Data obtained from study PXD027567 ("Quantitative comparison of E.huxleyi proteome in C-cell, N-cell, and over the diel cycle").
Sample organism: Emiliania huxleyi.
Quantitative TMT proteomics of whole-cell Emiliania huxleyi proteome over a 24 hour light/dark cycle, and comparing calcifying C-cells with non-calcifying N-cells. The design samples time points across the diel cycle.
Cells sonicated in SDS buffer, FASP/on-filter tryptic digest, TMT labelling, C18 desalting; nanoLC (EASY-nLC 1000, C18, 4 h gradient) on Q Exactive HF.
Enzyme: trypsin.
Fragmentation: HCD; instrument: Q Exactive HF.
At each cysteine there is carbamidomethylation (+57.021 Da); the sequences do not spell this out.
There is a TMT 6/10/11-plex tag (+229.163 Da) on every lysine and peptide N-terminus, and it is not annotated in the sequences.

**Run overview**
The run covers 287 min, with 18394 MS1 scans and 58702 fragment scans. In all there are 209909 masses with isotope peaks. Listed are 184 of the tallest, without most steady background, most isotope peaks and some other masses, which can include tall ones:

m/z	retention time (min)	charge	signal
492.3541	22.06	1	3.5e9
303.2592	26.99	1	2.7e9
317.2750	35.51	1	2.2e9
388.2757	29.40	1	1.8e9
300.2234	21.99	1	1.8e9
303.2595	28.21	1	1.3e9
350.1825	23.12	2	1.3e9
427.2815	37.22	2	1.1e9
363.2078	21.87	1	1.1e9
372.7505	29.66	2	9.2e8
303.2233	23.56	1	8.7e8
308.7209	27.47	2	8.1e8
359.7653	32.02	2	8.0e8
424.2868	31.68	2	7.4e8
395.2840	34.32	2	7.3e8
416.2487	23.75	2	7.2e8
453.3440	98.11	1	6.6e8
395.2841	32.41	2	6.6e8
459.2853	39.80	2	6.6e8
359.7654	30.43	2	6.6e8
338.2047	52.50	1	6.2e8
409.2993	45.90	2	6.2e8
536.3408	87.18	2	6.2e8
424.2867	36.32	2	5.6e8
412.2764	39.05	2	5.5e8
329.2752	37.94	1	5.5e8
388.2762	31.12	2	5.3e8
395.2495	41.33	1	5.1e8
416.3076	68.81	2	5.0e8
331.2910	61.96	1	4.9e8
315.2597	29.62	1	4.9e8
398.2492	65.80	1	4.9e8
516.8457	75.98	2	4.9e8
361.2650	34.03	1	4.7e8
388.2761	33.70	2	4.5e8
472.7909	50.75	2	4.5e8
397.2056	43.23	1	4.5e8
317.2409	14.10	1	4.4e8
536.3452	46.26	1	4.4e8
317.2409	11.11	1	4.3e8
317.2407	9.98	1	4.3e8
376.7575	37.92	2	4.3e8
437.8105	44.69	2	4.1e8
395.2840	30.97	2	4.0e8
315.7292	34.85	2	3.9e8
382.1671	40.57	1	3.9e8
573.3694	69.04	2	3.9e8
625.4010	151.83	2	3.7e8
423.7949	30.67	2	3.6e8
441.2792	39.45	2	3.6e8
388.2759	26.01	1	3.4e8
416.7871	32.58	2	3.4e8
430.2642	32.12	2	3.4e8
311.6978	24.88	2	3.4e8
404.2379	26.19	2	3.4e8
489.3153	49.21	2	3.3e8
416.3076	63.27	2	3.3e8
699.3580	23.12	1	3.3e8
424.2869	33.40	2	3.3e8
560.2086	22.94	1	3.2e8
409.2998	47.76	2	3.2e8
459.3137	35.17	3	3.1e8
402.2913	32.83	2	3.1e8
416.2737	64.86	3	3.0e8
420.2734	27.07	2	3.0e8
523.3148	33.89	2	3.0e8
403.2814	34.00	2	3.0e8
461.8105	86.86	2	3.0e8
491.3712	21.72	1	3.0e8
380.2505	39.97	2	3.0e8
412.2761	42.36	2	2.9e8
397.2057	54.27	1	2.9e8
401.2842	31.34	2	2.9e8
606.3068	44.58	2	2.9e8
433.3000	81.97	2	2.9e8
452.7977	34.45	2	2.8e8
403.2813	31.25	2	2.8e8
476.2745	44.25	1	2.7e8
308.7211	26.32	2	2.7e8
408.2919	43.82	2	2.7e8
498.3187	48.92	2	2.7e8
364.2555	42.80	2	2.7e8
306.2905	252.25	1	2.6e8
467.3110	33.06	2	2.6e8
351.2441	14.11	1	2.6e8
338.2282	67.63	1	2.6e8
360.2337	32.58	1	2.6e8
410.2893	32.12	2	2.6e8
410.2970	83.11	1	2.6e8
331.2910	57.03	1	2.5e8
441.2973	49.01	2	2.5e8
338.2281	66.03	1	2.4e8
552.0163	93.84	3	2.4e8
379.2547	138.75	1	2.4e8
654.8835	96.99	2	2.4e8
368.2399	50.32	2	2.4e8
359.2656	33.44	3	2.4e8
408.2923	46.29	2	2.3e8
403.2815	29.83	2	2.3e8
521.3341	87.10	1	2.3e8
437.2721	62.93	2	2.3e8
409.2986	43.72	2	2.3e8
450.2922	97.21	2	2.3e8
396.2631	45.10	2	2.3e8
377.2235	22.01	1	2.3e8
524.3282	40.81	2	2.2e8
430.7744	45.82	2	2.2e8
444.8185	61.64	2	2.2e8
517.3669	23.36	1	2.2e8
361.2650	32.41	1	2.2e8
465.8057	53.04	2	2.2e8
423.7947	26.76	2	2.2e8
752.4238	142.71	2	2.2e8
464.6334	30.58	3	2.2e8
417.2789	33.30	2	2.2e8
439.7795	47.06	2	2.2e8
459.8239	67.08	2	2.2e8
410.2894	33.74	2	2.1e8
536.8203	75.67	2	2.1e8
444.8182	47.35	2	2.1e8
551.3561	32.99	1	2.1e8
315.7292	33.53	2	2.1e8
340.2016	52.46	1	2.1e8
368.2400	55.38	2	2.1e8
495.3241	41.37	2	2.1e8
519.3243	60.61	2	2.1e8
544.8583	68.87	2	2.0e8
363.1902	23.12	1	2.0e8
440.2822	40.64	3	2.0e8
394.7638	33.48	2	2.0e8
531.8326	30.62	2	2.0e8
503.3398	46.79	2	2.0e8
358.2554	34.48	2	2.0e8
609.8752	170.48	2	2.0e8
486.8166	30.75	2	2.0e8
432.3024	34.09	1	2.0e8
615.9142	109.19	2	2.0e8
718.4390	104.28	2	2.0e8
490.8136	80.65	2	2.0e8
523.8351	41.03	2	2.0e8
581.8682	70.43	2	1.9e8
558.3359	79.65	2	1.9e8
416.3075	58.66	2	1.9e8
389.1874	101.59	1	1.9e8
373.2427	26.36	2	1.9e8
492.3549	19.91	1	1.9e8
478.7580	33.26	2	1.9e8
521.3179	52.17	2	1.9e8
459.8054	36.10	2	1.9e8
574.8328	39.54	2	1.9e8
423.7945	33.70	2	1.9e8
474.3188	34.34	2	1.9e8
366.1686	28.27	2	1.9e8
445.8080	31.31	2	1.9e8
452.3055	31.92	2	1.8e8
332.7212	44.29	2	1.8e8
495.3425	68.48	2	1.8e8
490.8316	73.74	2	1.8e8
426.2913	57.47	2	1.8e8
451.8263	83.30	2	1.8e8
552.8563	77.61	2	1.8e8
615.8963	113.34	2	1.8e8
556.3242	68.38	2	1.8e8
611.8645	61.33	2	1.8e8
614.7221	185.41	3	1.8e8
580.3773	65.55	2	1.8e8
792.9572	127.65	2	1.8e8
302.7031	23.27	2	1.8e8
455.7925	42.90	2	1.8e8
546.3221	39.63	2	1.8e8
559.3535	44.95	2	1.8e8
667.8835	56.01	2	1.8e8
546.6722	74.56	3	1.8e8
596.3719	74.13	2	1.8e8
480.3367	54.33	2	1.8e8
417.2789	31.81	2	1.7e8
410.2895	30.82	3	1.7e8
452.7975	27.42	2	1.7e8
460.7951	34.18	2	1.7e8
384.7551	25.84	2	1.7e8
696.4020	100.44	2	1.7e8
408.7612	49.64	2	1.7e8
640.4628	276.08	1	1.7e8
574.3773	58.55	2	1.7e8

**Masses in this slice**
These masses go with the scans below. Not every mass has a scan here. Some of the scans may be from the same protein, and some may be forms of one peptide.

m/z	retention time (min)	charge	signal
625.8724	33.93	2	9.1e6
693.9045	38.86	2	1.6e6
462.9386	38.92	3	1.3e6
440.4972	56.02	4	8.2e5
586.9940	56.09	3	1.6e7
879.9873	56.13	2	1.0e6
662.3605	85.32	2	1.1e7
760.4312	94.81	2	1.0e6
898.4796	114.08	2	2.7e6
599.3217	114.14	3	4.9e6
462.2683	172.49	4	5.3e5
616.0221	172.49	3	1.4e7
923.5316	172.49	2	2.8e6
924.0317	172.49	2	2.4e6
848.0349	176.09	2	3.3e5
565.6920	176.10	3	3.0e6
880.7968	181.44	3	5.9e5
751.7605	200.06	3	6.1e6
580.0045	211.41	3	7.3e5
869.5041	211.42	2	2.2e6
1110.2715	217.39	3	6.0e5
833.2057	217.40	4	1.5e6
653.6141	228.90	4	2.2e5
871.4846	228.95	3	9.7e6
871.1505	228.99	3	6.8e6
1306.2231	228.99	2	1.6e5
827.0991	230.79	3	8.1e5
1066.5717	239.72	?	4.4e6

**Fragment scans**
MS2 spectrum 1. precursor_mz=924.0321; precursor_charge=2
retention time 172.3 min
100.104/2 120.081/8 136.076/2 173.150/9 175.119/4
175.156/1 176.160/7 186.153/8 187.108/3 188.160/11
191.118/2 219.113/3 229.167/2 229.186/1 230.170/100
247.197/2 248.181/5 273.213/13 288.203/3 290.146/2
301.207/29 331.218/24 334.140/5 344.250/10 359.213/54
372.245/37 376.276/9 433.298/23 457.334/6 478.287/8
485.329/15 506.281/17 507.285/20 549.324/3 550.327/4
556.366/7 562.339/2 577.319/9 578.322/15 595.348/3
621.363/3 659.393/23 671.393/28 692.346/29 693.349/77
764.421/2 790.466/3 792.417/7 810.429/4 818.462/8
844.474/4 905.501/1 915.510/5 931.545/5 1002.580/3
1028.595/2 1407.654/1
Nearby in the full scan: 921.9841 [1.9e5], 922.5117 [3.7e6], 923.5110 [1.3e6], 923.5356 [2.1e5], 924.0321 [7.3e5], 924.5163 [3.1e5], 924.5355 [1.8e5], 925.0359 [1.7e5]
Suggested sequence: AAIADFIAGQPEGK at M+1 (firm)
From: Acetyl-CoA carboxylase (EHUX00137_LOCUS42096, A0A7S3X210)
Peak labels: Imm-F at 120.081 | cleaved tag at 230.170 | a1 at 273.213 | b1 at 301.207 | int(ADF) at 334.140 | a2 at 344.250 | b2 at 372.245 | y1 at 376.276 | y2 at 433.298 | a3 at 457.334 | b3 at 485.329 | b4 at 556.366 | y3 at 562.339 | y4 at 659.393 | b5 at 671.393 | y13-18^2+ at 764.421 | a6 at 790.466 | b6 at 818.462 | y6 at 844.474 | y7 at 915.510 | b7 at 931.545 | b8 at 1002.580 | y8 at 1028.595

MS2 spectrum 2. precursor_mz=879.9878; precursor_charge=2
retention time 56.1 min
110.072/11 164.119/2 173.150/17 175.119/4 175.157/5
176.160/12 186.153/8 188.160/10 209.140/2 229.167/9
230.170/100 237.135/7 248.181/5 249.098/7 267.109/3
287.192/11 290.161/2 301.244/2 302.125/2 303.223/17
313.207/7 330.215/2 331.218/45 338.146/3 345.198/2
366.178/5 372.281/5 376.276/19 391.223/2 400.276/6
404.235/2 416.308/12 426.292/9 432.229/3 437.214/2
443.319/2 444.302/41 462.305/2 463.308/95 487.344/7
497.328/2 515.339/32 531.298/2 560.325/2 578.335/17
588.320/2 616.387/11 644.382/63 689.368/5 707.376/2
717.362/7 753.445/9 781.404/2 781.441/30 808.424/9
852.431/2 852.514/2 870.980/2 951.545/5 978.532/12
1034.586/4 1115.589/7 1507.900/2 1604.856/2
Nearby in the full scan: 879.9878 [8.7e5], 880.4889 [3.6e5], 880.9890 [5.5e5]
Suggested sequence: TLAEHVATEDSK (firm)
From: Acetyl-CoA carboxylase (EHUX00137_LOCUS42096, A0A7S3X210)
Peak labels: Imm-H at 110.072 | int(HV-28) at 209.140 | cleaved tag at 230.170 | int(HV) at 237.135 | int(EH-18) at 249.098 | int(EH) at 267.109 | a1 at 303.223 | b1 at 331.218 | int(AEH) at 338.146 | int(EHV) at 366.178 | y1 at 376.276 | a2 at 416.308 | b2-18 at 426.292 | int(AEHV) at 437.214 | b2 at 444.302 | y2 at 463.308 | a3 at 487.344 | b3-18 at 497.328 | b3 at 515.339 | y3-18 at 560.325 | y3 at 578.335 | a4 at 616.387 | b4 at 644.382 | y4-18 at 689.368 | y4 at 707.376 | a5 at 753.445 | b5 at 781.441 | y5 at 808.424 | p-18^2+ at 870.980 | b7 at 951.545 | y7 at 978.532 | b8-18 at 1034.586 | y8 at 1115.589

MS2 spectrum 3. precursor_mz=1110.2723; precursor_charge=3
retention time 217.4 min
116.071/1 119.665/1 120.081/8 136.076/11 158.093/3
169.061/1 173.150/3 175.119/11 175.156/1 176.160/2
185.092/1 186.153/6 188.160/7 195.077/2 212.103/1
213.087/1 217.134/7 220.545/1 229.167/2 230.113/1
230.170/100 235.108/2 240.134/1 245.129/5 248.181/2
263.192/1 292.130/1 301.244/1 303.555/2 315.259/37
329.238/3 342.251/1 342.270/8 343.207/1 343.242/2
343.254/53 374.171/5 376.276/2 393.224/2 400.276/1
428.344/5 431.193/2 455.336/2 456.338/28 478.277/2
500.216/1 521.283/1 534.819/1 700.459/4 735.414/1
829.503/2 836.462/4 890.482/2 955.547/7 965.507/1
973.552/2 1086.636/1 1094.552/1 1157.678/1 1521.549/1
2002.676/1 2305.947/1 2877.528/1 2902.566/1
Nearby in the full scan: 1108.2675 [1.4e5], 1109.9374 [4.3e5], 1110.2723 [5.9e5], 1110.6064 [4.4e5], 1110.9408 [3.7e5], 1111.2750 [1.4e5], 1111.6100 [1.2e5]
Suggested sequence: ILPFEGSLAYQTPTEKEETTLQAFR at M+1 (firm)
From: Acetyl-CoA carboxylase (EHUX00137_LOCUS42096, A0A7S3X210)
Peak labels: Imm-F at 120.081 | Imm-Y at 136.076 | y1-17 at 158.093 | y1 at 175.119 | int(QT-18) at 212.103 | int(PF-28) at 217.134 | int(QT) at 230.113 | cleaved tag at 230.170 | int(AY) at 235.108 | int(PF) at 245.129 | int(YQ) at 292.130 | a1 at 315.259 | b1 at 343.254 | int(PFE) at 374.171 | y3 at 393.224 | a2 at 428.344 | int(PFEG) at 431.193 | b2 at 456.338 | y4 at 521.283 | b4 at 700.459 | y6 at 735.414 | b5 at 829.503 | y7 at 836.462 | b7-18 at 955.547 | y8 at 965.507 | b7 at 973.552 | b8 at 1086.636 | y9 at 1094.552 | b9 at 1157.678

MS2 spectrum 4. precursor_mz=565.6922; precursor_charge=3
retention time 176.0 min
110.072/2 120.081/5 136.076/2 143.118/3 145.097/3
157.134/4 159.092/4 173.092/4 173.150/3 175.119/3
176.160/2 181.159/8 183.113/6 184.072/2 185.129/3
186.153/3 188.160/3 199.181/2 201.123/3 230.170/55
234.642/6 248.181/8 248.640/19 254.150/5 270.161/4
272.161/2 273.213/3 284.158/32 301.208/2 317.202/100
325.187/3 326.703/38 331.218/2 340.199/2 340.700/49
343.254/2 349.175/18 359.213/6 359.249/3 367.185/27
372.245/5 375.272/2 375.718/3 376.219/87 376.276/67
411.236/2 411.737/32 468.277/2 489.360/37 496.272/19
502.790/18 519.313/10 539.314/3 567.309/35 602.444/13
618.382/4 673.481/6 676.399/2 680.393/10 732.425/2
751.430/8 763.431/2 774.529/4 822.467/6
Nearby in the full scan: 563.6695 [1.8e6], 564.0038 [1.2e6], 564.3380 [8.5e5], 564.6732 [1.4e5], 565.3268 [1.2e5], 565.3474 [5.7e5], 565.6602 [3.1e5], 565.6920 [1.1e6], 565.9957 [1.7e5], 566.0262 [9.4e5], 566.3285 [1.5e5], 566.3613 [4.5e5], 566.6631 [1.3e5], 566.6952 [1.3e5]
Suggested sequence: EHAIAAVTALLK (firm)
From: Acetyl-CoA carboxylase (EHUX00137_LOCUS42096, A0A7S3X210)
Peak labels: Imm-H at 110.072 | int(TA-28) at 145.097 | int(AI-28) at 157.134 | int(TA) at 173.092 | int(VT-18) at 183.113 | int(AI) at 185.129 | int(VT) at 201.123 | cleaved tag at 230.170 | b2^2+ at 248.640 | int(AVT-18) at 254.150 | int(AVT) at 272.161 | b3^2+ at 284.158 | a1 at 331.218 | b4^2+ at 340.700 | b1 at 359.213 | y1-17 at 359.249 | b5^2+ at 376.219 | y1 at 376.276 | b6^2+ at 411.737 | a2 at 468.277 | y2 at 489.360 | b2 at 496.272 | b8-18^2+ at 502.790 | a3 at 539.314 | b3 at 567.309 | y3 at 602.444 | y4 at 673.481 | b4 at 680.393 | b5 at 751.430 | y5 at 774.529 | b6 at 822.467

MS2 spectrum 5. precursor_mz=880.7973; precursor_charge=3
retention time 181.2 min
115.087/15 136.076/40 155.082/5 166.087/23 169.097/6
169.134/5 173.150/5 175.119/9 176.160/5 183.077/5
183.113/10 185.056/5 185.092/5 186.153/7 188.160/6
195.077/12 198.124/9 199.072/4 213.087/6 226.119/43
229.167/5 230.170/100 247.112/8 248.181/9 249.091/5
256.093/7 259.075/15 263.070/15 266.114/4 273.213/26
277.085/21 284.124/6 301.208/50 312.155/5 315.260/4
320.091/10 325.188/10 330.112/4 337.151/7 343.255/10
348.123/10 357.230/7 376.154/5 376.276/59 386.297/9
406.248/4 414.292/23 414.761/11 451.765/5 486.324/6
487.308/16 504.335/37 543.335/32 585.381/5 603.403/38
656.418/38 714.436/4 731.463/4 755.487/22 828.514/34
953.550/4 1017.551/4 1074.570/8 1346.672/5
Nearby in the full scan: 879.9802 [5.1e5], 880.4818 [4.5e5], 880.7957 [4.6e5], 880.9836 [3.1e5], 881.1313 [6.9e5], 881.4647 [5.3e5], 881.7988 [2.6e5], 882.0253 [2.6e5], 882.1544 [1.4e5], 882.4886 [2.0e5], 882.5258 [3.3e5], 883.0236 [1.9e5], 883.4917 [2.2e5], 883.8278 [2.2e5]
Suggested sequence: ALELVM(+15.99)DGYVM(+15.99)EAEPQVQK (firm)
From: Acetyl-CoA carboxylase (EHUX00137_LOCUS42096, A0A7S3X210)
Peak labels: Imm-Y at 136.076 | int(PQ-28) at 198.124 | int(PQ) at 226.119 | cleaved tag at 230.170 | int(VM(+15.99)) at 247.112 | int(M(+15.99)E-28) at 249.091 | int(M(+15.99)E-18) at 259.075 | int(M(+15.99)D) at 263.070 | a1 at 273.213 | int(M(+15.99)E) at 277.085 | b1 at 301.208 | int(M(+15.99)DG) at 320.091 | int(PQV) at 325.188 | int(M(+15.99)EA-18) at 330.112 | int(M(+15.99)EA) at 348.123 | int(VM(+15.99)E) at 376.154 | y1 at 376.276 | a2 at 386.297 | y5-17^2+ at 406.248 | b2 at 414.292 | y5^2+ at 414.761 | y2-18 at 486.324 | y2-17 at 487.308 | y2 at 504.335 | b3 at 543.335 | y3 at 603.403 | b4 at 656.418 | y4-17 at 714.436 | y4 at 731.463 | b5 at 755.487 | y5 at 828.514 | b7-64 at 953.550 | b7 at 1017.551 | b8 at 1074.570

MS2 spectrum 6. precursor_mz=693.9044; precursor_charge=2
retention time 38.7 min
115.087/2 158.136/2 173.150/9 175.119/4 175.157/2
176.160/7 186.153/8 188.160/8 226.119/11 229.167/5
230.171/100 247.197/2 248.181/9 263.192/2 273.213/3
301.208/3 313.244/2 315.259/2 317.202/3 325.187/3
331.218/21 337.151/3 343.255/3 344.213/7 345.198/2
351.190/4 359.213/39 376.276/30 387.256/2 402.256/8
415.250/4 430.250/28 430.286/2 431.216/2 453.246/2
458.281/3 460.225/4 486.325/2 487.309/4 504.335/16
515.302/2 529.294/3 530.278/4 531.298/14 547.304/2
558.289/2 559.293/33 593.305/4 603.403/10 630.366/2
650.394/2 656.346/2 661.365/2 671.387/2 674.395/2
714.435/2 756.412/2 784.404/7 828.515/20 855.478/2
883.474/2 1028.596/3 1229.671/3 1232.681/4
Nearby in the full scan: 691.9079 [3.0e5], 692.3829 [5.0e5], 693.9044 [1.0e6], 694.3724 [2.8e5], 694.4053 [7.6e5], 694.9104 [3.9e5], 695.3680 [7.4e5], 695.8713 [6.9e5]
Compared with scan 5, the neutral mass is about 1253.58 Da lighter. The peaks in common include that scan's y1, y2, y3 and y5.
Suggested sequence: EAEPQVQK (firm)
From: Acetyl-CoA carboxylase (EHUX00137_LOCUS42096, A0A7S3X210)
Peak labels: int(PQ) at 226.119 | cleaved tag at 230.171 | int(PQV) at 325.187 | a1 at 331.218 | b1 at 359.213 | y1 at 376.276 | a2 at 402.256 | b2 at 430.250 | int(PQVQ) at 453.246 | y2-18 at 486.325 | y2-17 at 487.309 | y2 at 504.335 | a3 at 531.298 | b3 at 559.293 | y3 at 603.403 | b4 at 656.346 | y4-17 at 714.435 | a5 at 756.412 | b5 at 784.404 | y5 at 828.515 | a6 at 855.478 | b6 at 883.474 | y7 at 1028.596

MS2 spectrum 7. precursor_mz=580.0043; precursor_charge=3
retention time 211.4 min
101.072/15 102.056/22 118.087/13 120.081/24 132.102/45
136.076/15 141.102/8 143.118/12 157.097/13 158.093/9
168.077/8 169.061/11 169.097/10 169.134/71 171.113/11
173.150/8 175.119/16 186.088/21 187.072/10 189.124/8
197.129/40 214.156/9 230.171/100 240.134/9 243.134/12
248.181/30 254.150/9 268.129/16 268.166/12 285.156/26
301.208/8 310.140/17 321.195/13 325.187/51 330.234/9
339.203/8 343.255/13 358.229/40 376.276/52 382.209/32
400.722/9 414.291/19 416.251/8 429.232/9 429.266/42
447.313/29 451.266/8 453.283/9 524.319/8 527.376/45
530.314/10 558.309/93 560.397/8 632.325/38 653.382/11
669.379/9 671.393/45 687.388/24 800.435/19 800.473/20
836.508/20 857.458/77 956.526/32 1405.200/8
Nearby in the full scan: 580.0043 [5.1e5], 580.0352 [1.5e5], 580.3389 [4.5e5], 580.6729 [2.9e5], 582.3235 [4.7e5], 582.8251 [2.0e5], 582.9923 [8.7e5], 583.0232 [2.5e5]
Suggested sequence: QAELEGVVAPVQGVL (firm)
From: Acetyl-CoA carboxylase (EHUX00137_LOCUS42096, A0A7S3X210)
Peak labels: Imm-Q at 101.072 | Imm-E at 102.056 | y1 at 132.102 | cleaved tag at 230.171 | int(VAP) at 268.166 | int(VQG) at 285.156 | int(PVQ) at 325.187 | a1 at 330.234 | b1 at 358.229 | int(PVQG) at 382.209 | y4 at 416.251 | b2 at 429.266 | a3 at 530.314 | b3 at 558.309 | b4-18 at 653.382 | b4 at 671.393 | b5 at 800.435 | b6 at 857.458 | b7 at 956.526

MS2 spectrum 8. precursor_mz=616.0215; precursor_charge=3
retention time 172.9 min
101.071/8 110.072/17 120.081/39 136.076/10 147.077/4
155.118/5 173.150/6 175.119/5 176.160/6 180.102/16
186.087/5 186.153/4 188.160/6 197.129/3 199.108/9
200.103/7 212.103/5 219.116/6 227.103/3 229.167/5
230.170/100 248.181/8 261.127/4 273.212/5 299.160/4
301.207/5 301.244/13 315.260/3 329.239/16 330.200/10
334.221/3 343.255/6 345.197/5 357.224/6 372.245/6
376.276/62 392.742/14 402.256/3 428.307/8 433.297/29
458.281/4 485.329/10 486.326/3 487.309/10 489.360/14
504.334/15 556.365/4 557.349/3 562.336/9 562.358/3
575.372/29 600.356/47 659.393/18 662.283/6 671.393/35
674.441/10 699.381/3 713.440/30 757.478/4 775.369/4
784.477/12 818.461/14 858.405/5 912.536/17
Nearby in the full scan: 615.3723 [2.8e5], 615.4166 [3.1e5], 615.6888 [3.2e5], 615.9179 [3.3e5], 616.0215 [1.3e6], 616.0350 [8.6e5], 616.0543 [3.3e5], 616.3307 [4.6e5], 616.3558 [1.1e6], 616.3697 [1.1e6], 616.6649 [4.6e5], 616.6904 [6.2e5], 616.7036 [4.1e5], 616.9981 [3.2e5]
Suggested sequence: AAIADFIAGQPEGK (firm)
From: Acetyl-CoA carboxylase (EHUX00137_LOCUS42096, A0A7S3X210)
Peak labels: Imm-Q at 101.071 | Imm-F at 120.081 | cleaved tag at 230.170 | a1 at 273.212 | b1 at 301.207 | y4^2+ at 330.200 | b2 at 372.245 | y1 at 376.276 | y2 at 433.297 | b3 at 485.329 | b4 at 556.365 | y3 at 562.336 | y4 at 659.393 | b5 at 671.393 | b6 at 818.461
Probably mixed in: VVGDLAQLM(+15.99)VAQK, 3+, precursor 616.04. Ions: b2 at 428.307 | y2 at 504.334 | y3 at 575.372 | b4 at 600.356 | y4 at 674.441 | b5 at 713.440 | b6 at 784.477 | b7 at 912.536

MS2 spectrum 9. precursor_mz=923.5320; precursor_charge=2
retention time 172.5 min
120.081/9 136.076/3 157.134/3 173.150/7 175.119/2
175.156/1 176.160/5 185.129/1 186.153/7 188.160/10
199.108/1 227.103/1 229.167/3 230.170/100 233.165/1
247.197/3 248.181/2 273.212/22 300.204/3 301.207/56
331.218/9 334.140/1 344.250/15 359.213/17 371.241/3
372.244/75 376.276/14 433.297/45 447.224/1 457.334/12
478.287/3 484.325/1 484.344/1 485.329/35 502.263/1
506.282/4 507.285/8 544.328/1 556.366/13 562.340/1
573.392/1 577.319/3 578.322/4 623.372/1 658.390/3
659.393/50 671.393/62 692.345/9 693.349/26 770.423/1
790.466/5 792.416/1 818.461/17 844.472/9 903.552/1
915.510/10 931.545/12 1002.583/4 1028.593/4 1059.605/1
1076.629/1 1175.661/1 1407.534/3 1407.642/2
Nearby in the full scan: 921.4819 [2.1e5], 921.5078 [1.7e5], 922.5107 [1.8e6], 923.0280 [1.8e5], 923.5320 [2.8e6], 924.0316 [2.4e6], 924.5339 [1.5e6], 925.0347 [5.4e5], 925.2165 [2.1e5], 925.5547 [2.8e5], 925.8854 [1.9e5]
The same neutral mass as scan 8, in a different charge state and at about the same time. The peaks in common include scan 8's b3, b4, b5, b6, y1, y2, y3 and y4.
Suggested sequence: AAIADFIAGQPEGK (firm)
From: Acetyl-CoA carboxylase (EHUX00137_LOCUS42096, A0A7S3X210)
Peak labels: Imm-F at 120.081 | int(AI-28) at 157.134 | int(AI) at 185.129 | int(PE-28) at 199.108 | int(PE) at 227.103 | cleaved tag at 230.170 | a1 at 273.212 | b1 at 301.207 | int(ADF) at 334.140 | a2 at 344.250 | b2 at 372.244 | y1 at 376.276 | y2 at 433.297 | int(IADF) at 447.224 | a3 at 457.334 | b3 at 485.329 | y8-17^2+ at 506.282 | y3-18 at 544.328 | b4 at 556.366 | y3 at 562.340 | y4 at 659.393 | b5 at 671.393 | y5-17 at 770.423 | a6 at 790.466 | b6 at 818.461 | y6 at 844.472 | a7 at 903.552 | y7 at 915.510 | b7 at 931.545 | b8 at 1002.583 | y8 at 1028.593 | b9 at 1059.605 | y9 at 1175.661

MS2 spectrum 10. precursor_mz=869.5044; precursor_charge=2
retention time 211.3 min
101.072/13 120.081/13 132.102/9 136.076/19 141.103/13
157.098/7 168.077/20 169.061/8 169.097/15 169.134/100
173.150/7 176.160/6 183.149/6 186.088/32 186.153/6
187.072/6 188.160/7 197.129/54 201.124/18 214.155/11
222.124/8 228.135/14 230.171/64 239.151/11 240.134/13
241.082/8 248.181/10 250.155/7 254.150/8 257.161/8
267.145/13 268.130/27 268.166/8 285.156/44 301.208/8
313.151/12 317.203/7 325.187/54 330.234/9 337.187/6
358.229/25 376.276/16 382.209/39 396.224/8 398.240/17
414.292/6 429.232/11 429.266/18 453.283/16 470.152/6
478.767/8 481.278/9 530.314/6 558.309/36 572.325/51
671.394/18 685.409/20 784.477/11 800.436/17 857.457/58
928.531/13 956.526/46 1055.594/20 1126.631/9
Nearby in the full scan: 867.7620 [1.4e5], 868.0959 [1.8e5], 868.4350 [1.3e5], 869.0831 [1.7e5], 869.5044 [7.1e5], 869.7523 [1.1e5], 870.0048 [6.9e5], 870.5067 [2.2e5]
The same neutral mass as scan 7, in a different charge state and at about the same time. Shared peaks include that scan's b1, b2, b3, b4, b5, b6, b7 and y1.
Suggested sequence: QAELEGVVAPVQGVL (firm)
From: Acetyl-CoA carboxylase (EHUX00137_LOCUS42096, A0A7S3X210)
Peak labels: Imm-Q at 101.072 | y1 at 132.102 | cleaved tag at 230.171 | int(VAP) at 268.166 | int(VQG) at 285.156 | int(PVQ) at 325.187 | a1 at 330.234 | b1 at 358.229 | int(PVQG) at 382.209 | int(APVQ) at 396.224 | y4-18 at 398.240 | b2 at 429.266 | int(PVQGV) at 481.278 | a3 at 530.314 | b3 at 558.309 | b4 at 671.394 | b5 at 800.436 | b6 at 857.457 | a7 at 928.531 | b7 at 956.526 | b8 at 1055.594 | b9 at 1126.631

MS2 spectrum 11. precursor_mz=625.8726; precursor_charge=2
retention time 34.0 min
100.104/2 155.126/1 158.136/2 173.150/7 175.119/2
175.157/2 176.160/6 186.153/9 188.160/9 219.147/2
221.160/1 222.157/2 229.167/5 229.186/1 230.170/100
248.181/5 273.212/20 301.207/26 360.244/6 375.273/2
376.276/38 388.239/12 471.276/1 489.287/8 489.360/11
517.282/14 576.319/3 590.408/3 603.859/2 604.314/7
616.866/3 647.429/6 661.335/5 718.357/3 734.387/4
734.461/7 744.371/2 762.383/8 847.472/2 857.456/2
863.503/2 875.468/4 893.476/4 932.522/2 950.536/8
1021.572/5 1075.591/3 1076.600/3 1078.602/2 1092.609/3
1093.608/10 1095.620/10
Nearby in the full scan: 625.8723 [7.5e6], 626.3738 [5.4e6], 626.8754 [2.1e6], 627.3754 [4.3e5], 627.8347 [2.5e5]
Suggested sequence: ASESGTLK (firm)
From: Acetyl-CoA carboxylase (EHUX00137_LOCUS42096, A0A7S3X210)
Peak labels: cleaved tag at 230.170 | a1 at 273.212 | b1 at 301.207 | a2 at 360.244 | y1 at 376.276 | b2 at 388.239 | a3 at 489.287 | y2 at 489.360 | b3 at 517.282 | a4 at 576.319 | y3 at 590.408 | b4 at 604.314 | p-18^2+ at 616.866 | y4 at 647.429 | b5 at 661.335 | a6 at 734.387 | y5 at 734.461 | b6-18 at 744.371 | b6 at 762.383 | a7 at 847.472 | b7-18 at 857.456 | y6 at 863.503 | b7 at 875.468 | y7-18 at 932.522 | y7 at 950.536

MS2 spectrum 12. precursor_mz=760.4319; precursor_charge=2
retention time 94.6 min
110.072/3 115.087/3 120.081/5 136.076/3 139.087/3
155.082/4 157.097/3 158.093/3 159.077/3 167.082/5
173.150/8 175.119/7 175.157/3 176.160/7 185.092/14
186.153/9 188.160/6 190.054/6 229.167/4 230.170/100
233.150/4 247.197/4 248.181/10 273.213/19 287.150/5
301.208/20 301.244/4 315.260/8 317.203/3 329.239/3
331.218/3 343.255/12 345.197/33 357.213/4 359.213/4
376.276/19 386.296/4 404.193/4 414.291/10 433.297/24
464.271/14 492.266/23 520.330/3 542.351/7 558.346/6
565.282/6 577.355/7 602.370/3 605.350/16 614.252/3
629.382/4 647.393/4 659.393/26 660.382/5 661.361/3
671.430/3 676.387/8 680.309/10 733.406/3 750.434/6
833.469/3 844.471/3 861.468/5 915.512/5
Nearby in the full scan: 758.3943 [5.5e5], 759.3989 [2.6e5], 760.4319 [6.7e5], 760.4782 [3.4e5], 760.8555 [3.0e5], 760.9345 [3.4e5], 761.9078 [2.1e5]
Compared with scan 8, this peptide measures about 326.19 Da lighter. Shared peaks include that scan's y1, y2 and y4. Shifted by that mass: scan 8's b5 to 345.197 (b1 here), b6 to 492.266 (b2 here).
Suggested sequence: DFIAGQPEGK (firm)
From: Acetyl-CoA carboxylase (EHUX00137_LOCUS42096, A0A7S3X210)
Peak labels: Imm-F at 120.081 | cleaved tag at 230.170 | a1 at 317.203 | b1 at 345.197 | y1 at 376.276 | y2 at 433.297 | a2 at 464.271 | b2 at 492.266 | a3 at 577.355 | b3 at 605.350 | y4 at 659.393 | b4 at 676.387 | b5 at 733.406 | a6 at 833.469 | y6 at 844.471 | b6 at 861.468 | y7 at 915.512

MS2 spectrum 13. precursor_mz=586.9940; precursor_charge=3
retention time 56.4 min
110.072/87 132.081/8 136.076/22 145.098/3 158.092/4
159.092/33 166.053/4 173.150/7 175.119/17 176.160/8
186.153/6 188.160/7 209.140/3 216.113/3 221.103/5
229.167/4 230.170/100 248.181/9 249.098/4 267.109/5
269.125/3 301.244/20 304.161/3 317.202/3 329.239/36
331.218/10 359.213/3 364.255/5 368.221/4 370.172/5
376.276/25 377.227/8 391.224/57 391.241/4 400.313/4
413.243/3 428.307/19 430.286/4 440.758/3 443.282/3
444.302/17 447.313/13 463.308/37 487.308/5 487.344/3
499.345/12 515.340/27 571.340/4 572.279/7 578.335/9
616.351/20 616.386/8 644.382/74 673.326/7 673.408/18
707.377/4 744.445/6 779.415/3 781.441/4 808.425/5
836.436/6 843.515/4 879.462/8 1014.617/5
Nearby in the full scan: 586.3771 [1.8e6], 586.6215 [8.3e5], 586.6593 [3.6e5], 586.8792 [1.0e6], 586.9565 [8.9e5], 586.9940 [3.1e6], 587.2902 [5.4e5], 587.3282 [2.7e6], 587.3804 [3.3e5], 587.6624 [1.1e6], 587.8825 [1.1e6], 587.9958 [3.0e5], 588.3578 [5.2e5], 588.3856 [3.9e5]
The same neutral mass as scan 2, in a different charge state and at about the same time. Shared peaks include scan 2's b3, b4, b5, y1, y2, y3, y4 and y5.
Suggested sequence: TLAEHVATEDSK (firm)
From: Acetyl-CoA carboxylase (EHUX00137_LOCUS42096, A0A7S3X210)
Peak labels: Imm-H at 110.072 | cleaved tag at 230.170 | int(EH-18) at 249.098 | int(EH) at 267.109 | b1 at 331.218 | y1 at 376.276 | b5^2+ at 391.224 | b6^2+ at 440.758 | b2 at 444.302 | y2 at 463.308 | a3 at 487.344 | b3 at 515.340 | y3 at 578.335 | a4 at 616.386 | b4 at 644.382 | y4 at 707.377 | b5 at 781.441 | y5 at 808.425 | y6 at 879.462

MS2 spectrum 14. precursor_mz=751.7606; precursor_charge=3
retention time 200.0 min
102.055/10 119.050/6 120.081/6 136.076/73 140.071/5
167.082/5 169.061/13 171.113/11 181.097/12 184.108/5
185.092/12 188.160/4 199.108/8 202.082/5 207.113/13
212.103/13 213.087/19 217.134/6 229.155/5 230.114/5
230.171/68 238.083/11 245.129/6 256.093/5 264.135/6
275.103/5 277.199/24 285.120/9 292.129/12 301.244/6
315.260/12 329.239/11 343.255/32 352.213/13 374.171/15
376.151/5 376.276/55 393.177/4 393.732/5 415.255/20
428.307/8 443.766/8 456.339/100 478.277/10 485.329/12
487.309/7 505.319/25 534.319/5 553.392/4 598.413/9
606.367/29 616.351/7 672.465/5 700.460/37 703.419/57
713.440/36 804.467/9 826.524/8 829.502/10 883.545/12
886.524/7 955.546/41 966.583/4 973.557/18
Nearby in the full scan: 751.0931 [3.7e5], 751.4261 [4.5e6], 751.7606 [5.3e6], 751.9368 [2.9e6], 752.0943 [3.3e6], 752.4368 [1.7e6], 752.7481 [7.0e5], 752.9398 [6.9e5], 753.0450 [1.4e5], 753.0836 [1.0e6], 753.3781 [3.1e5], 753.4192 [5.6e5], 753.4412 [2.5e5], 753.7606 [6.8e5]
Suggested sequence: ILPFEGSLAYQTPTEK at M+1 (firm)
From: Acetyl-CoA carboxylase (EHUX00137_LOCUS42096, A0A7S3X210)
Peak labels: Imm-E at 102.055 | Imm-F at 120.081 | Imm-Y at 136.076 | int(TP-28) at 171.113 | int(TP-18) at 181.097 | int(TP) at 199.108 | int(QT-18) at 212.103 | int(PF-28) at 217.134 | int(QT) at 230.114 | cleaved tag at 230.171 | int(PF) at 245.129 | int(YQ-28) at 264.135 | int(YQ) at 292.129 | a1 at 315.260 | b1 at 343.255 | y4^2+ at 352.213 | int(PFE) at 374.171 | y1 at 376.276 | int(YQT) at 393.177 | y5-18^2+ at 393.732 | b2 at 456.339 | y2-18 at 487.309 | y2 at 505.319 | b3 at 553.392 | y3 at 606.367 | a4 at 672.465 | b4 at 700.460 | y4 at 703.419 | y5 at 804.467 | b5 at 829.502 | b6 at 886.524 | b7-18 at 955.546 | b7 at 973.557

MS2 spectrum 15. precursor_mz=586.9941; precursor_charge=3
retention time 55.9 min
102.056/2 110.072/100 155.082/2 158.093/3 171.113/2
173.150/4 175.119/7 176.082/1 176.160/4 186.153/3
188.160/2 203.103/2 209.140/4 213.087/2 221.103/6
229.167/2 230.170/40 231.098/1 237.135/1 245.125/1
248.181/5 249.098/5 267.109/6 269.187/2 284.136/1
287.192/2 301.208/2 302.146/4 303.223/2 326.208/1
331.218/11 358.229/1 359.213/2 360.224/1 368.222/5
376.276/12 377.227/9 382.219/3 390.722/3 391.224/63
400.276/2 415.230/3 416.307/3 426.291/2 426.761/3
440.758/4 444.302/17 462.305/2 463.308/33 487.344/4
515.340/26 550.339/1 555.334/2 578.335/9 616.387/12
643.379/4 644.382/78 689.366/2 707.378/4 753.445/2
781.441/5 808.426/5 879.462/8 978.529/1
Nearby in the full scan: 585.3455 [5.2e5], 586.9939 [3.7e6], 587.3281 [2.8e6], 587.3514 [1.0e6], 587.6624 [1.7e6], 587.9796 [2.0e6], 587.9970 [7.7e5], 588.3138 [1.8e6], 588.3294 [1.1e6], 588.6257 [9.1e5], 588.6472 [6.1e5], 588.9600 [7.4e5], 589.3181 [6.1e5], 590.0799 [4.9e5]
The same precursor as scan 13. The peaks in common include scan 13's b5^2+, b6^2+, y1, y2, y3, y4, y5 and y6.
Suggested sequence: TLAEHVATEDSK (firm)
From: Acetyl-CoA carboxylase (EHUX00137_LOCUS42096, A0A7S3X210)
Peak labels: Imm-E at 102.056 | Imm-H at 110.072 | int(VA) at 171.113 | int(TE-28) at 203.103 | int(HV-28) at 209.140 | int(TE-18) at 213.087 | cleaved tag at 230.170 | int(TE) at 231.098 | int(HV) at 237.135 | int(EH-18) at 249.098 | int(EH) at 267.109 | a1 at 303.223 | b1 at 331.218 | y1 at 376.276 | b5-18^2+ at 382.219 | b5^2+ at 391.224 | a2 at 416.307 | b2-18 at 426.291 | b6^2+ at 440.758 | b2 at 444.302 | y2 at 463.308 | a3 at 487.344 | b3 at 515.340 | y3 at 578.335 | a4 at 616.387 | b4 at 644.382 | y4-18 at 689.366 | y4 at 707.378 | a5 at 753.445 | b5 at 781.441 | y5 at 808.426 | y6 at 879.462 | y7 at 978.529

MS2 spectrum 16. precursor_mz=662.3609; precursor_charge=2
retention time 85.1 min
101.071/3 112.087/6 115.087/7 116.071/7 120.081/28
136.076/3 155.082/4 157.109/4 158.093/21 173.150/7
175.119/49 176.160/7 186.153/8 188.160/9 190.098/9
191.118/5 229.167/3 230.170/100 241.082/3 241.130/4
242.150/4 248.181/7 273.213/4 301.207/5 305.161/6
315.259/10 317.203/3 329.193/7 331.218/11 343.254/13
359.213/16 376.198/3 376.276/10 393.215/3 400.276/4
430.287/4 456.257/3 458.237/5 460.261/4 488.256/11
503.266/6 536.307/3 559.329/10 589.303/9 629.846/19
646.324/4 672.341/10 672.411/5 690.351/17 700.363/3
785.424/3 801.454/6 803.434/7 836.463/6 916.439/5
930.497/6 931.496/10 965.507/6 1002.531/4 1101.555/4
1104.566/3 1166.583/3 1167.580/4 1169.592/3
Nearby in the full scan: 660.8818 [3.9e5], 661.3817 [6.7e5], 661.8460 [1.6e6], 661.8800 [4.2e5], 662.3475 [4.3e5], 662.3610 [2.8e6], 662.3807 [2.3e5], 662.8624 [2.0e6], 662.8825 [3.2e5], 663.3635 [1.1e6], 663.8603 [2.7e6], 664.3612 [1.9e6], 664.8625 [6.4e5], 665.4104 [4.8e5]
Suggested sequence: EETTLQAFR (firm)
From: Acetyl-CoA carboxylase (EHUX00137_LOCUS42096, A0A7S3X210)
Peak labels: Imm-Q at 101.071 | Imm-R-17 at 112.087 | Imm-F at 120.081 | y1-18 at 157.109 | y1-17 at 158.093 | y1 at 175.119 | cleaved tag at 230.170 | y2-17 at 305.161 | a1 at 331.218 | b1 at 359.213 | y3-17 at 376.198 | a2 at 460.261 | b2 at 488.256 | b3 at 589.303 | b4-18 at 672.341 | b4 at 690.351 | b5-18 at 785.424 | b5 at 803.434 | y7 at 836.463 | b6 at 931.496 | y8 at 965.507 | b7 at 1002.531

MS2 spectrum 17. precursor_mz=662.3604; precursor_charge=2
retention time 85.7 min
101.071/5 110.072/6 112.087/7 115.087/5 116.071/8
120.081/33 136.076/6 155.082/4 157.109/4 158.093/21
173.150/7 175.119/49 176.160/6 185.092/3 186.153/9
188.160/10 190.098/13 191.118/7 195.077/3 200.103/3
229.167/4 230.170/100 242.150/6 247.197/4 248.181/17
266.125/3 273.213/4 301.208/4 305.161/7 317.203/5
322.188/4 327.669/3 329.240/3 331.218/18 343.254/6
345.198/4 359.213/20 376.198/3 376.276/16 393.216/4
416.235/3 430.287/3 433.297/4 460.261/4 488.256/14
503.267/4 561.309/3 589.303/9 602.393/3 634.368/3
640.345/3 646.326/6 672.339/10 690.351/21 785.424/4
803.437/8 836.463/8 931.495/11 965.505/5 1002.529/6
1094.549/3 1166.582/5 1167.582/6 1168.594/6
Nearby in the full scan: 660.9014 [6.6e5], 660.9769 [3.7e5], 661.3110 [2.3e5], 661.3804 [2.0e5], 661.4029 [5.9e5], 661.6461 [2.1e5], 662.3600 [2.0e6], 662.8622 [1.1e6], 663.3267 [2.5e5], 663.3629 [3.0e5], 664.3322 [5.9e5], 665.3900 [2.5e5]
The same precursor as scan 16. The peaks in common include that scan's b3, b4, b5, b6, b7, y1, y7 and y8.
Suggested sequence: EETTLQAFR (firm)
From: Acetyl-CoA carboxylase (EHUX00137_LOCUS42096, A0A7S3X210)
Peak labels: Imm-Q at 101.071 | Imm-R-17 at 112.087 | Imm-F at 120.081 | y1-18 at 157.109 | y1-17 at 158.093 | y1 at 175.119 | int(QA) at 200.103 | cleaved tag at 230.170 | int(LQ) at 242.150 | y2-17 at 305.161 | y2 at 322.188 | a1 at 331.218 | b1 at 359.213 | y3-17 at 376.198 | a2 at 460.261 | b2 at 488.256 | a3 at 561.309 | b3 at 589.303 | y5 at 634.368 | b4-18 at 672.339 | b4 at 690.351 | b5-18 at 785.424 | b5 at 803.437 | y7 at 836.463 | b6 at 931.495 | y8 at 965.505 | b7 at 1002.529

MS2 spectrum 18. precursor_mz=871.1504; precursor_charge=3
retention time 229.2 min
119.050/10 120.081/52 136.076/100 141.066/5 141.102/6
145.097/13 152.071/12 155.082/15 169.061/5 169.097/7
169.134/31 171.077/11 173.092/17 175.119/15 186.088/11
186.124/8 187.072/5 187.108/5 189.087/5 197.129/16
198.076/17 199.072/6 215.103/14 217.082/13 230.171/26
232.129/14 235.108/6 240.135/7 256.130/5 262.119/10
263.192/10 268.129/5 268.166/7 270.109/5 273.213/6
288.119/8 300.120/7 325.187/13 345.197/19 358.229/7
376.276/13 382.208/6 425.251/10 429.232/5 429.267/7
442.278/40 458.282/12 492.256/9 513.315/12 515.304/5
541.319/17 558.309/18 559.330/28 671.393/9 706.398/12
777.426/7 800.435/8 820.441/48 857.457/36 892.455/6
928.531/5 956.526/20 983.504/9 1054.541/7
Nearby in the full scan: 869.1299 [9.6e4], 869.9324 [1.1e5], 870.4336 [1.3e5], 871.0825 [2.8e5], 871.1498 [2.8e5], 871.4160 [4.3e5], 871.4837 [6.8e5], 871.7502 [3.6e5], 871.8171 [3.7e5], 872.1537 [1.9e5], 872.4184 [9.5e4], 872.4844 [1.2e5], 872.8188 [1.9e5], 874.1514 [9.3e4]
Against scan 10, the neutral mass is about 873.44 Da heavier. Recurring here: scan 10's b1, b2, b3, b4, b5, b6 and b7.
Suggested sequence: QAELEGVVAPVQGVLDTYAPGLR (firm)
From: Acetyl-CoA carboxylase (EHUX00137_LOCUS42096, A0A7S3X210)
Peak labels: Imm-Y at 136.076 | y1 at 175.119 | cleaved tag at 230.171 | int(VAP) at 268.166 | int(PVQ) at 325.187 | b1 at 358.229 | int(PVQG) at 382.208 | y4-17 at 425.251 | int(VLDT) at 429.232 | b2 at 429.267 | y4 at 442.278 | y5 at 513.315 | b3 at 558.309 | b4 at 671.393 | y7 at 777.426 | b5 at 800.435 | b6 at 857.457 | y8 at 892.455 | a7 at 928.531 | b7 at 956.526

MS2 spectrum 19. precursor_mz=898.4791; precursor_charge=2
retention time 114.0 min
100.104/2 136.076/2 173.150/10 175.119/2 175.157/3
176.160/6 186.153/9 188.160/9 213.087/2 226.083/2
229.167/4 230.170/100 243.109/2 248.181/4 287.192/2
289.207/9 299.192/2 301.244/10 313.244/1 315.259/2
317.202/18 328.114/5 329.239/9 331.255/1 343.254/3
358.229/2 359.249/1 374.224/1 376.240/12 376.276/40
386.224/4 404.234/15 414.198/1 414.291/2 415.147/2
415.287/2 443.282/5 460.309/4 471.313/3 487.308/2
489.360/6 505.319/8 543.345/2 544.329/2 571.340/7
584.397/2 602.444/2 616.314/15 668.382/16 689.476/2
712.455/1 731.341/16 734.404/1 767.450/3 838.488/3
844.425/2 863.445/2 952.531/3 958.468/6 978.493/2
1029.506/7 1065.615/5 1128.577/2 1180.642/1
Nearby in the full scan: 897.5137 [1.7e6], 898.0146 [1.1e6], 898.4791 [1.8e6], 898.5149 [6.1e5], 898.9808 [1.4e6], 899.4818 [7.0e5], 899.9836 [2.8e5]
Suggested sequence: SSPDDLNAVYEK (firm)
From: Acetyl-CoA carboxylase (EHUX00137_LOCUS42096, A0A7S3X210)
Peak labels: Imm-Y at 136.076 | int(PD) at 213.087 | cleaved tag at 230.170 | a1 at 289.207 | b1 at 317.202 | int(PDD) at 328.114 | y1-17 at 359.249 | a2 at 376.240 | y1 at 376.276 | b2-18 at 386.224 | b2 at 404.234 | int(DLNA) at 414.198 | int(SPDD) at 415.147 | y2-18 at 487.308 | y2 at 505.319 | b4 at 616.314 | y3 at 668.382 | b5 at 731.341 | y4 at 767.450 | y5 at 838.488 | b6 at 844.425 | y6 at 952.531 | b7 at 958.468 | b8 at 1029.506 | y7 at 1065.615 | b9 at 1128.577 | y8 at 1180.642
Probably mixed in: VNQYENQSLIK, 2+, precursor 897.51. Ions: b2 at 443.282 | y2 at 489.360 | b3 at 571.340 | y3 at 602.444 | y4 at 689.476 | b4 at 734.404 | b5 at 863.445

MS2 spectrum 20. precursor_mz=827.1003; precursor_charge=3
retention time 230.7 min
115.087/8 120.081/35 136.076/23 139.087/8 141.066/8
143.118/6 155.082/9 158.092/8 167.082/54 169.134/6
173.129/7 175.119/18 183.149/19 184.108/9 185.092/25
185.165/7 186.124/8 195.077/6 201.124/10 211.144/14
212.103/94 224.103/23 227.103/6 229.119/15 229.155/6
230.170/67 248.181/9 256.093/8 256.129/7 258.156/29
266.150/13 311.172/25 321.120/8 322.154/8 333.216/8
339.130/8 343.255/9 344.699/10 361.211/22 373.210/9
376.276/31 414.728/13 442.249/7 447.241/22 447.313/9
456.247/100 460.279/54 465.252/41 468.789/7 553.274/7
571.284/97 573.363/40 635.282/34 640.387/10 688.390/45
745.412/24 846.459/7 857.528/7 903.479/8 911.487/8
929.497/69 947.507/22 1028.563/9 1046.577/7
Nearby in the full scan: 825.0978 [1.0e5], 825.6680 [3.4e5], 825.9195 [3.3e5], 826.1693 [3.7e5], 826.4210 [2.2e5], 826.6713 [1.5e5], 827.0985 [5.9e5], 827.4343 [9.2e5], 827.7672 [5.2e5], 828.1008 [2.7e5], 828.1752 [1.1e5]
Suggested sequence: MVLDGTTVLLPNVFDPSEM(+15.99)R (firm)
From: Acetyl-CoA carboxylase (EHUX00137_LOCUS42096, A0A7S3X210)
Peak labels: Imm-F at 120.081 | y1-17 at 158.092 | y1 at 175.119 | cleaved tag at 230.170 | y2-64 at 258.156 | int(PNV) at 311.172 | y2 at 322.154 | a1 at 333.216 | b1 at 361.211 | b2 at 460.279 | y5-64 at 571.284 | b3 at 573.363 | y5 at 635.282 | b4 at 688.390 | b5 at 745.412 | b6 at 846.459 | b7-18 at 929.497 | b7 at 947.507 | b8-18 at 1028.563 | b8 at 1046.577

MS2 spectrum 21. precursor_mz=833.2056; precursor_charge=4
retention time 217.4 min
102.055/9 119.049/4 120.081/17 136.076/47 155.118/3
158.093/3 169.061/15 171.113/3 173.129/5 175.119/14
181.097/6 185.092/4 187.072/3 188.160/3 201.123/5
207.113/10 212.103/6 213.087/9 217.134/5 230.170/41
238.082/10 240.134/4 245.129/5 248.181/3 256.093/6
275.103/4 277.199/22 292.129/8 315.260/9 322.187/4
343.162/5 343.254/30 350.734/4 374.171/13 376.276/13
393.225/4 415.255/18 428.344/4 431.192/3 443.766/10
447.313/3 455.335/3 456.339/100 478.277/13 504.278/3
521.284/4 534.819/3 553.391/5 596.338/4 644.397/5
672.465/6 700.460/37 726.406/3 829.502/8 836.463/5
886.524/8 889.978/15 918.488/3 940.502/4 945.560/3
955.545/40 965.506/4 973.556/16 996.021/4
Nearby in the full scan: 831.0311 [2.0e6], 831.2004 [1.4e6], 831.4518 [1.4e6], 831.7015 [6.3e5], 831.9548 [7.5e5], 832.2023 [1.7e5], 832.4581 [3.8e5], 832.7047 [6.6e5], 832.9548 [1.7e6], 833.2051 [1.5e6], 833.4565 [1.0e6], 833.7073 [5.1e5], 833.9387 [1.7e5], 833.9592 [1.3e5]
Suggested sequence: ILPFEGSLAYQTPTEKEETTLQAFR at M+2 (firm)
From: Acetyl-CoA carboxylase (EHUX00137_LOCUS42096, A0A7S3X210)
Peak labels: Imm-E at 102.055 | Imm-F at 120.081 | Imm-Y at 136.076 | y1-17 at 158.093 | int(EG-18) at 169.061 | int(SL-28) at 173.129 | y1 at 175.119 | int(EG) at 187.072 | int(SL) at 201.123 | int(PF-28) at 217.134 | cleaved tag at 230.170 | int(PF) at 245.129 | int(YQ) at 292.129 | a1 at 315.260 | y2 at 322.187 | b1 at 343.254 | int(PFE) at 374.171 | y3 at 393.225 | a2 at 428.344 | int(PFEG) at 431.192 | b2 at 456.339 | y4 at 521.284 | b3 at 553.391 | a4 at 672.465 | b4 at 700.460 | y10^2+ at 726.406 | b5 at 829.502 | y7 at 836.463 | b6 at 886.524 | y13^2+ at 889.978 | y14^2+ at 940.502 | a7 at 945.560 | b7-18 at 955.545 | y8 at 965.506 | b7 at 973.556 | y15-17^2+ at 996.021

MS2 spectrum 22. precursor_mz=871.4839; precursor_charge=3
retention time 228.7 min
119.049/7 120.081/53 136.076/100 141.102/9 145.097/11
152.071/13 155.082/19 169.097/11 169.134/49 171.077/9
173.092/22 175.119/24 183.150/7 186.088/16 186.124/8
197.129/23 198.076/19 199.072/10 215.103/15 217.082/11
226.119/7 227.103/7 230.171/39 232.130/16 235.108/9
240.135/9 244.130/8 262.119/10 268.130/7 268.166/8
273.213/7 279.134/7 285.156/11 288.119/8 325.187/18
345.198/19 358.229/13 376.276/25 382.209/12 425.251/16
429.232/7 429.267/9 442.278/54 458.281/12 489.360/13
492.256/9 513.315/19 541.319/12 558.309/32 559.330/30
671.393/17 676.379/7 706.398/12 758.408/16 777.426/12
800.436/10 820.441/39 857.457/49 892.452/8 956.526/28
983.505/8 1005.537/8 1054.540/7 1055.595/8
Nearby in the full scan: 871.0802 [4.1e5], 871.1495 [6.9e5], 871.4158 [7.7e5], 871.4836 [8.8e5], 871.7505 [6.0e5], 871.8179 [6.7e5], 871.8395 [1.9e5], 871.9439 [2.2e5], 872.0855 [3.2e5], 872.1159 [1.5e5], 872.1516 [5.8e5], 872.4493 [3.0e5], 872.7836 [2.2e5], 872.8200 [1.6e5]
Suggested sequence: QAELEGVVAPVQGVLDTYAPGLR at M+1 (firm)
From: Acetyl-CoA carboxylase (EHUX00137_LOCUS42096, A0A7S3X210)
Peak labels: Imm-Y at 136.076 | y1 at 175.119 | int(APG) at 226.119 | cleaved tag at 230.171 | int(VAP) at 268.166 | int(VQG) at 285.156 | int(PVQ) at 325.187 | b1 at 358.229 | int(PVQG) at 382.209 | y4-17 at 425.251 | int(VLDT) at 429.232 | b2 at 429.267 | y4 at 442.278 | y5 at 513.315 | b3 at 558.309 | b4 at 671.393 | y6 at 676.379 | y7 at 777.426 | b5 at 800.436 | b6 at 857.457 | y8 at 892.452 | b7 at 956.526 | y9 at 1005.537 | b8 at 1055.595

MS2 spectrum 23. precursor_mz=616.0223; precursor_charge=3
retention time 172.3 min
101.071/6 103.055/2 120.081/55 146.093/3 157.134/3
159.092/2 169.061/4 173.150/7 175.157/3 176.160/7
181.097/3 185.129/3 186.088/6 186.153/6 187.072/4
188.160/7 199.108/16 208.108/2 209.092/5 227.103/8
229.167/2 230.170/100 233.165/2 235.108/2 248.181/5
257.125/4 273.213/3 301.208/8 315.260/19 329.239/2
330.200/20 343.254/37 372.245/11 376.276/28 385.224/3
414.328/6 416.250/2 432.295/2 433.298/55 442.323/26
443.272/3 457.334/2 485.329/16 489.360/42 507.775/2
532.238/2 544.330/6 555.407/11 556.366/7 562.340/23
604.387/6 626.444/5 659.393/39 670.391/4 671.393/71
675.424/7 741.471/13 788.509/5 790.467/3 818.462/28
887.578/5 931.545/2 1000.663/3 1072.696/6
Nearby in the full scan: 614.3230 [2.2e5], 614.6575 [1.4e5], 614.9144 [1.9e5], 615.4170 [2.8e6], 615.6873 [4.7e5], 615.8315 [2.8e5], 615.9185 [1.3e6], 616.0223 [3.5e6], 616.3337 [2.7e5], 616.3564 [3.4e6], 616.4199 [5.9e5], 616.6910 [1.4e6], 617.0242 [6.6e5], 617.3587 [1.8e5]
The same precursor as scan 8. Shared peaks include scan 8's b4, b5, b6, y1, y2, y3, y4 and y4^2+.
Suggested sequence: AAIADFIAGQPEGK (firm)
From: Acetyl-CoA carboxylase (EHUX00137_LOCUS42096, A0A7S3X210)
Peak labels: Imm-Q at 101.071 | Imm-F at 120.081 | int(AI-28) at 157.134 | int(AI) at 185.129 | int(GQ) at 186.088 | int(AD) at 187.072 | int(PE-28) at 199.108 | int(PE-18) at 209.092 | int(PE) at 227.103 | cleaved tag at 230.170 | int(AGQ) at 257.125 | a1 at 273.213 | b1 at 301.208 | y4^2+ at 330.200 | b2 at 372.245 | y1 at 376.276 | y5-18^2+ at 385.224 | y2 at 433.298 | a3 at 457.334 | b3 at 485.329 | y3-18 at 544.330 | b4 at 556.366 | y3 at 562.340 | y4 at 659.393 | b5 at 671.393 | a6 at 790.467 | b6 at 818.462 | b7 at 931.545
Probably mixed in: LVLADLK, 2+, precursor 615.42. Ions: b2 at 442.323 | y2 at 489.360 | b3 at 555.407 | y3 at 604.387 | b4 at 626.444 | y4 at 675.424 | b5 at 741.471 | y5 at 788.509 | y6 at 887.578

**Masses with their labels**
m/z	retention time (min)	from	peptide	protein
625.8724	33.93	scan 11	ASESGTLK	Acetyl-CoA carboxylase (A0A7S3X210)
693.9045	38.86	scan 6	EAEPQVQK	Acetyl-CoA carboxylase (A0A7S3X210)
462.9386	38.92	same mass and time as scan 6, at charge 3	EAEPQVQK	Acetyl-CoA carboxylase (A0A7S3X210)
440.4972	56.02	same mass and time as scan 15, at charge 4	TLAEHVATEDSK	Acetyl-CoA carboxylase (A0A7S3X210)
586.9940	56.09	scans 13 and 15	TLAEHVATEDSK	Acetyl-CoA carboxylase (A0A7S3X210)
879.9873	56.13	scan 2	TLAEHVATEDSK	Acetyl-CoA carboxylase (A0A7S3X210)
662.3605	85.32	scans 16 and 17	EETTLQAFR	Acetyl-CoA carboxylase (A0A7S3X210)
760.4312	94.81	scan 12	DFIAGQPEGK	Acetyl-CoA carboxylase (A0A7S3X210)
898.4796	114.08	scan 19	SSPDDLNAVYEK	Acetyl-CoA carboxylase (A0A7S3X210)
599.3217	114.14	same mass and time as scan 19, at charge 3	SSPDDLNAVYEK	Acetyl-CoA carboxylase (A0A7S3X210)
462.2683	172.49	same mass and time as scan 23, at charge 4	AAIADFIAGQPEGK	Acetyl-CoA carboxylase (A0A7S3X210)
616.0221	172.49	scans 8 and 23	AAIADFIAGQPEGK	Acetyl-CoA carboxylase (A0A7S3X210)
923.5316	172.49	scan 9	AAIADFIAGQPEGK	Acetyl-CoA carboxylase (A0A7S3X210)
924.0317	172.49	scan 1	AAIADFIAGQPEGK at M+1	Acetyl-CoA carboxylase (A0A7S3X210)
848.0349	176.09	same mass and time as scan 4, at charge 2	EHAIAAVTALLK	Acetyl-CoA carboxylase (A0A7S3X210)
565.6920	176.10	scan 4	EHAIAAVTALLK	Acetyl-CoA carboxylase (A0A7S3X210)
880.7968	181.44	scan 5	ALELVM(+15.99)DGYVM(+15.99)EAEPQVQK	Acetyl-CoA carboxylase (A0A7S3X210)
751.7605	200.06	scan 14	ILPFEGSLAYQTPTEK at M+1	Acetyl-CoA carboxylase (A0A7S3X210)
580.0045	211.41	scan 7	QAELEGVVAPVQGVL	Acetyl-CoA carboxylase (A0A7S3X210)
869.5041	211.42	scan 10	QAELEGVVAPVQGVL	Acetyl-CoA carboxylase (A0A7S3X210)
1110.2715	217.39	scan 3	ILPFEGSLAYQTPTEKEETTLQAFR at M+1	Acetyl-CoA carboxylase (A0A7S3X210)
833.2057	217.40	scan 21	ILPFEGSLAYQTPTEKEETTLQAFR at M+2	Acetyl-CoA carboxylase (A0A7S3X210)
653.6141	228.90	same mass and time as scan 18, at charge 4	QAELEGVVAPVQGVLDTYAPGLR	Acetyl-CoA carboxylase (A0A7S3X210)
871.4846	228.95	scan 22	QAELEGVVAPVQGVLDTYAPGLR at M+1	Acetyl-CoA carboxylase (A0A7S3X210)
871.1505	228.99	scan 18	QAELEGVVAPVQGVLDTYAPGLR	Acetyl-CoA carboxylase (A0A7S3X210)
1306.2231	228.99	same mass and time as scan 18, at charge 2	QAELEGVVAPVQGVLDTYAPGLR	Acetyl-CoA carboxylase (A0A7S3X210)
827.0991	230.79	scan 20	MVLDGTTVLLPNVFDPSEM(+15.99)R	Acetyl-CoA carboxylase (A0A7S3X210)
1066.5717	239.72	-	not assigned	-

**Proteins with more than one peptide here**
- Scans 1, 2, 3, 4, 5, 6, 7, 8, 9, 10, 11, 12, 13, 14, 15, 16, 17, 18, 19, 20, 21, 22 and 23: 14 peptides of Acetyl-CoA carboxylase (EHUX00137_LOCUS42096, A0A7S3X210). These scans cover residues 722-741, 779-786, 815-839, 844-862, 903-914, 925-973 and 997-1008 of its 2008 residues.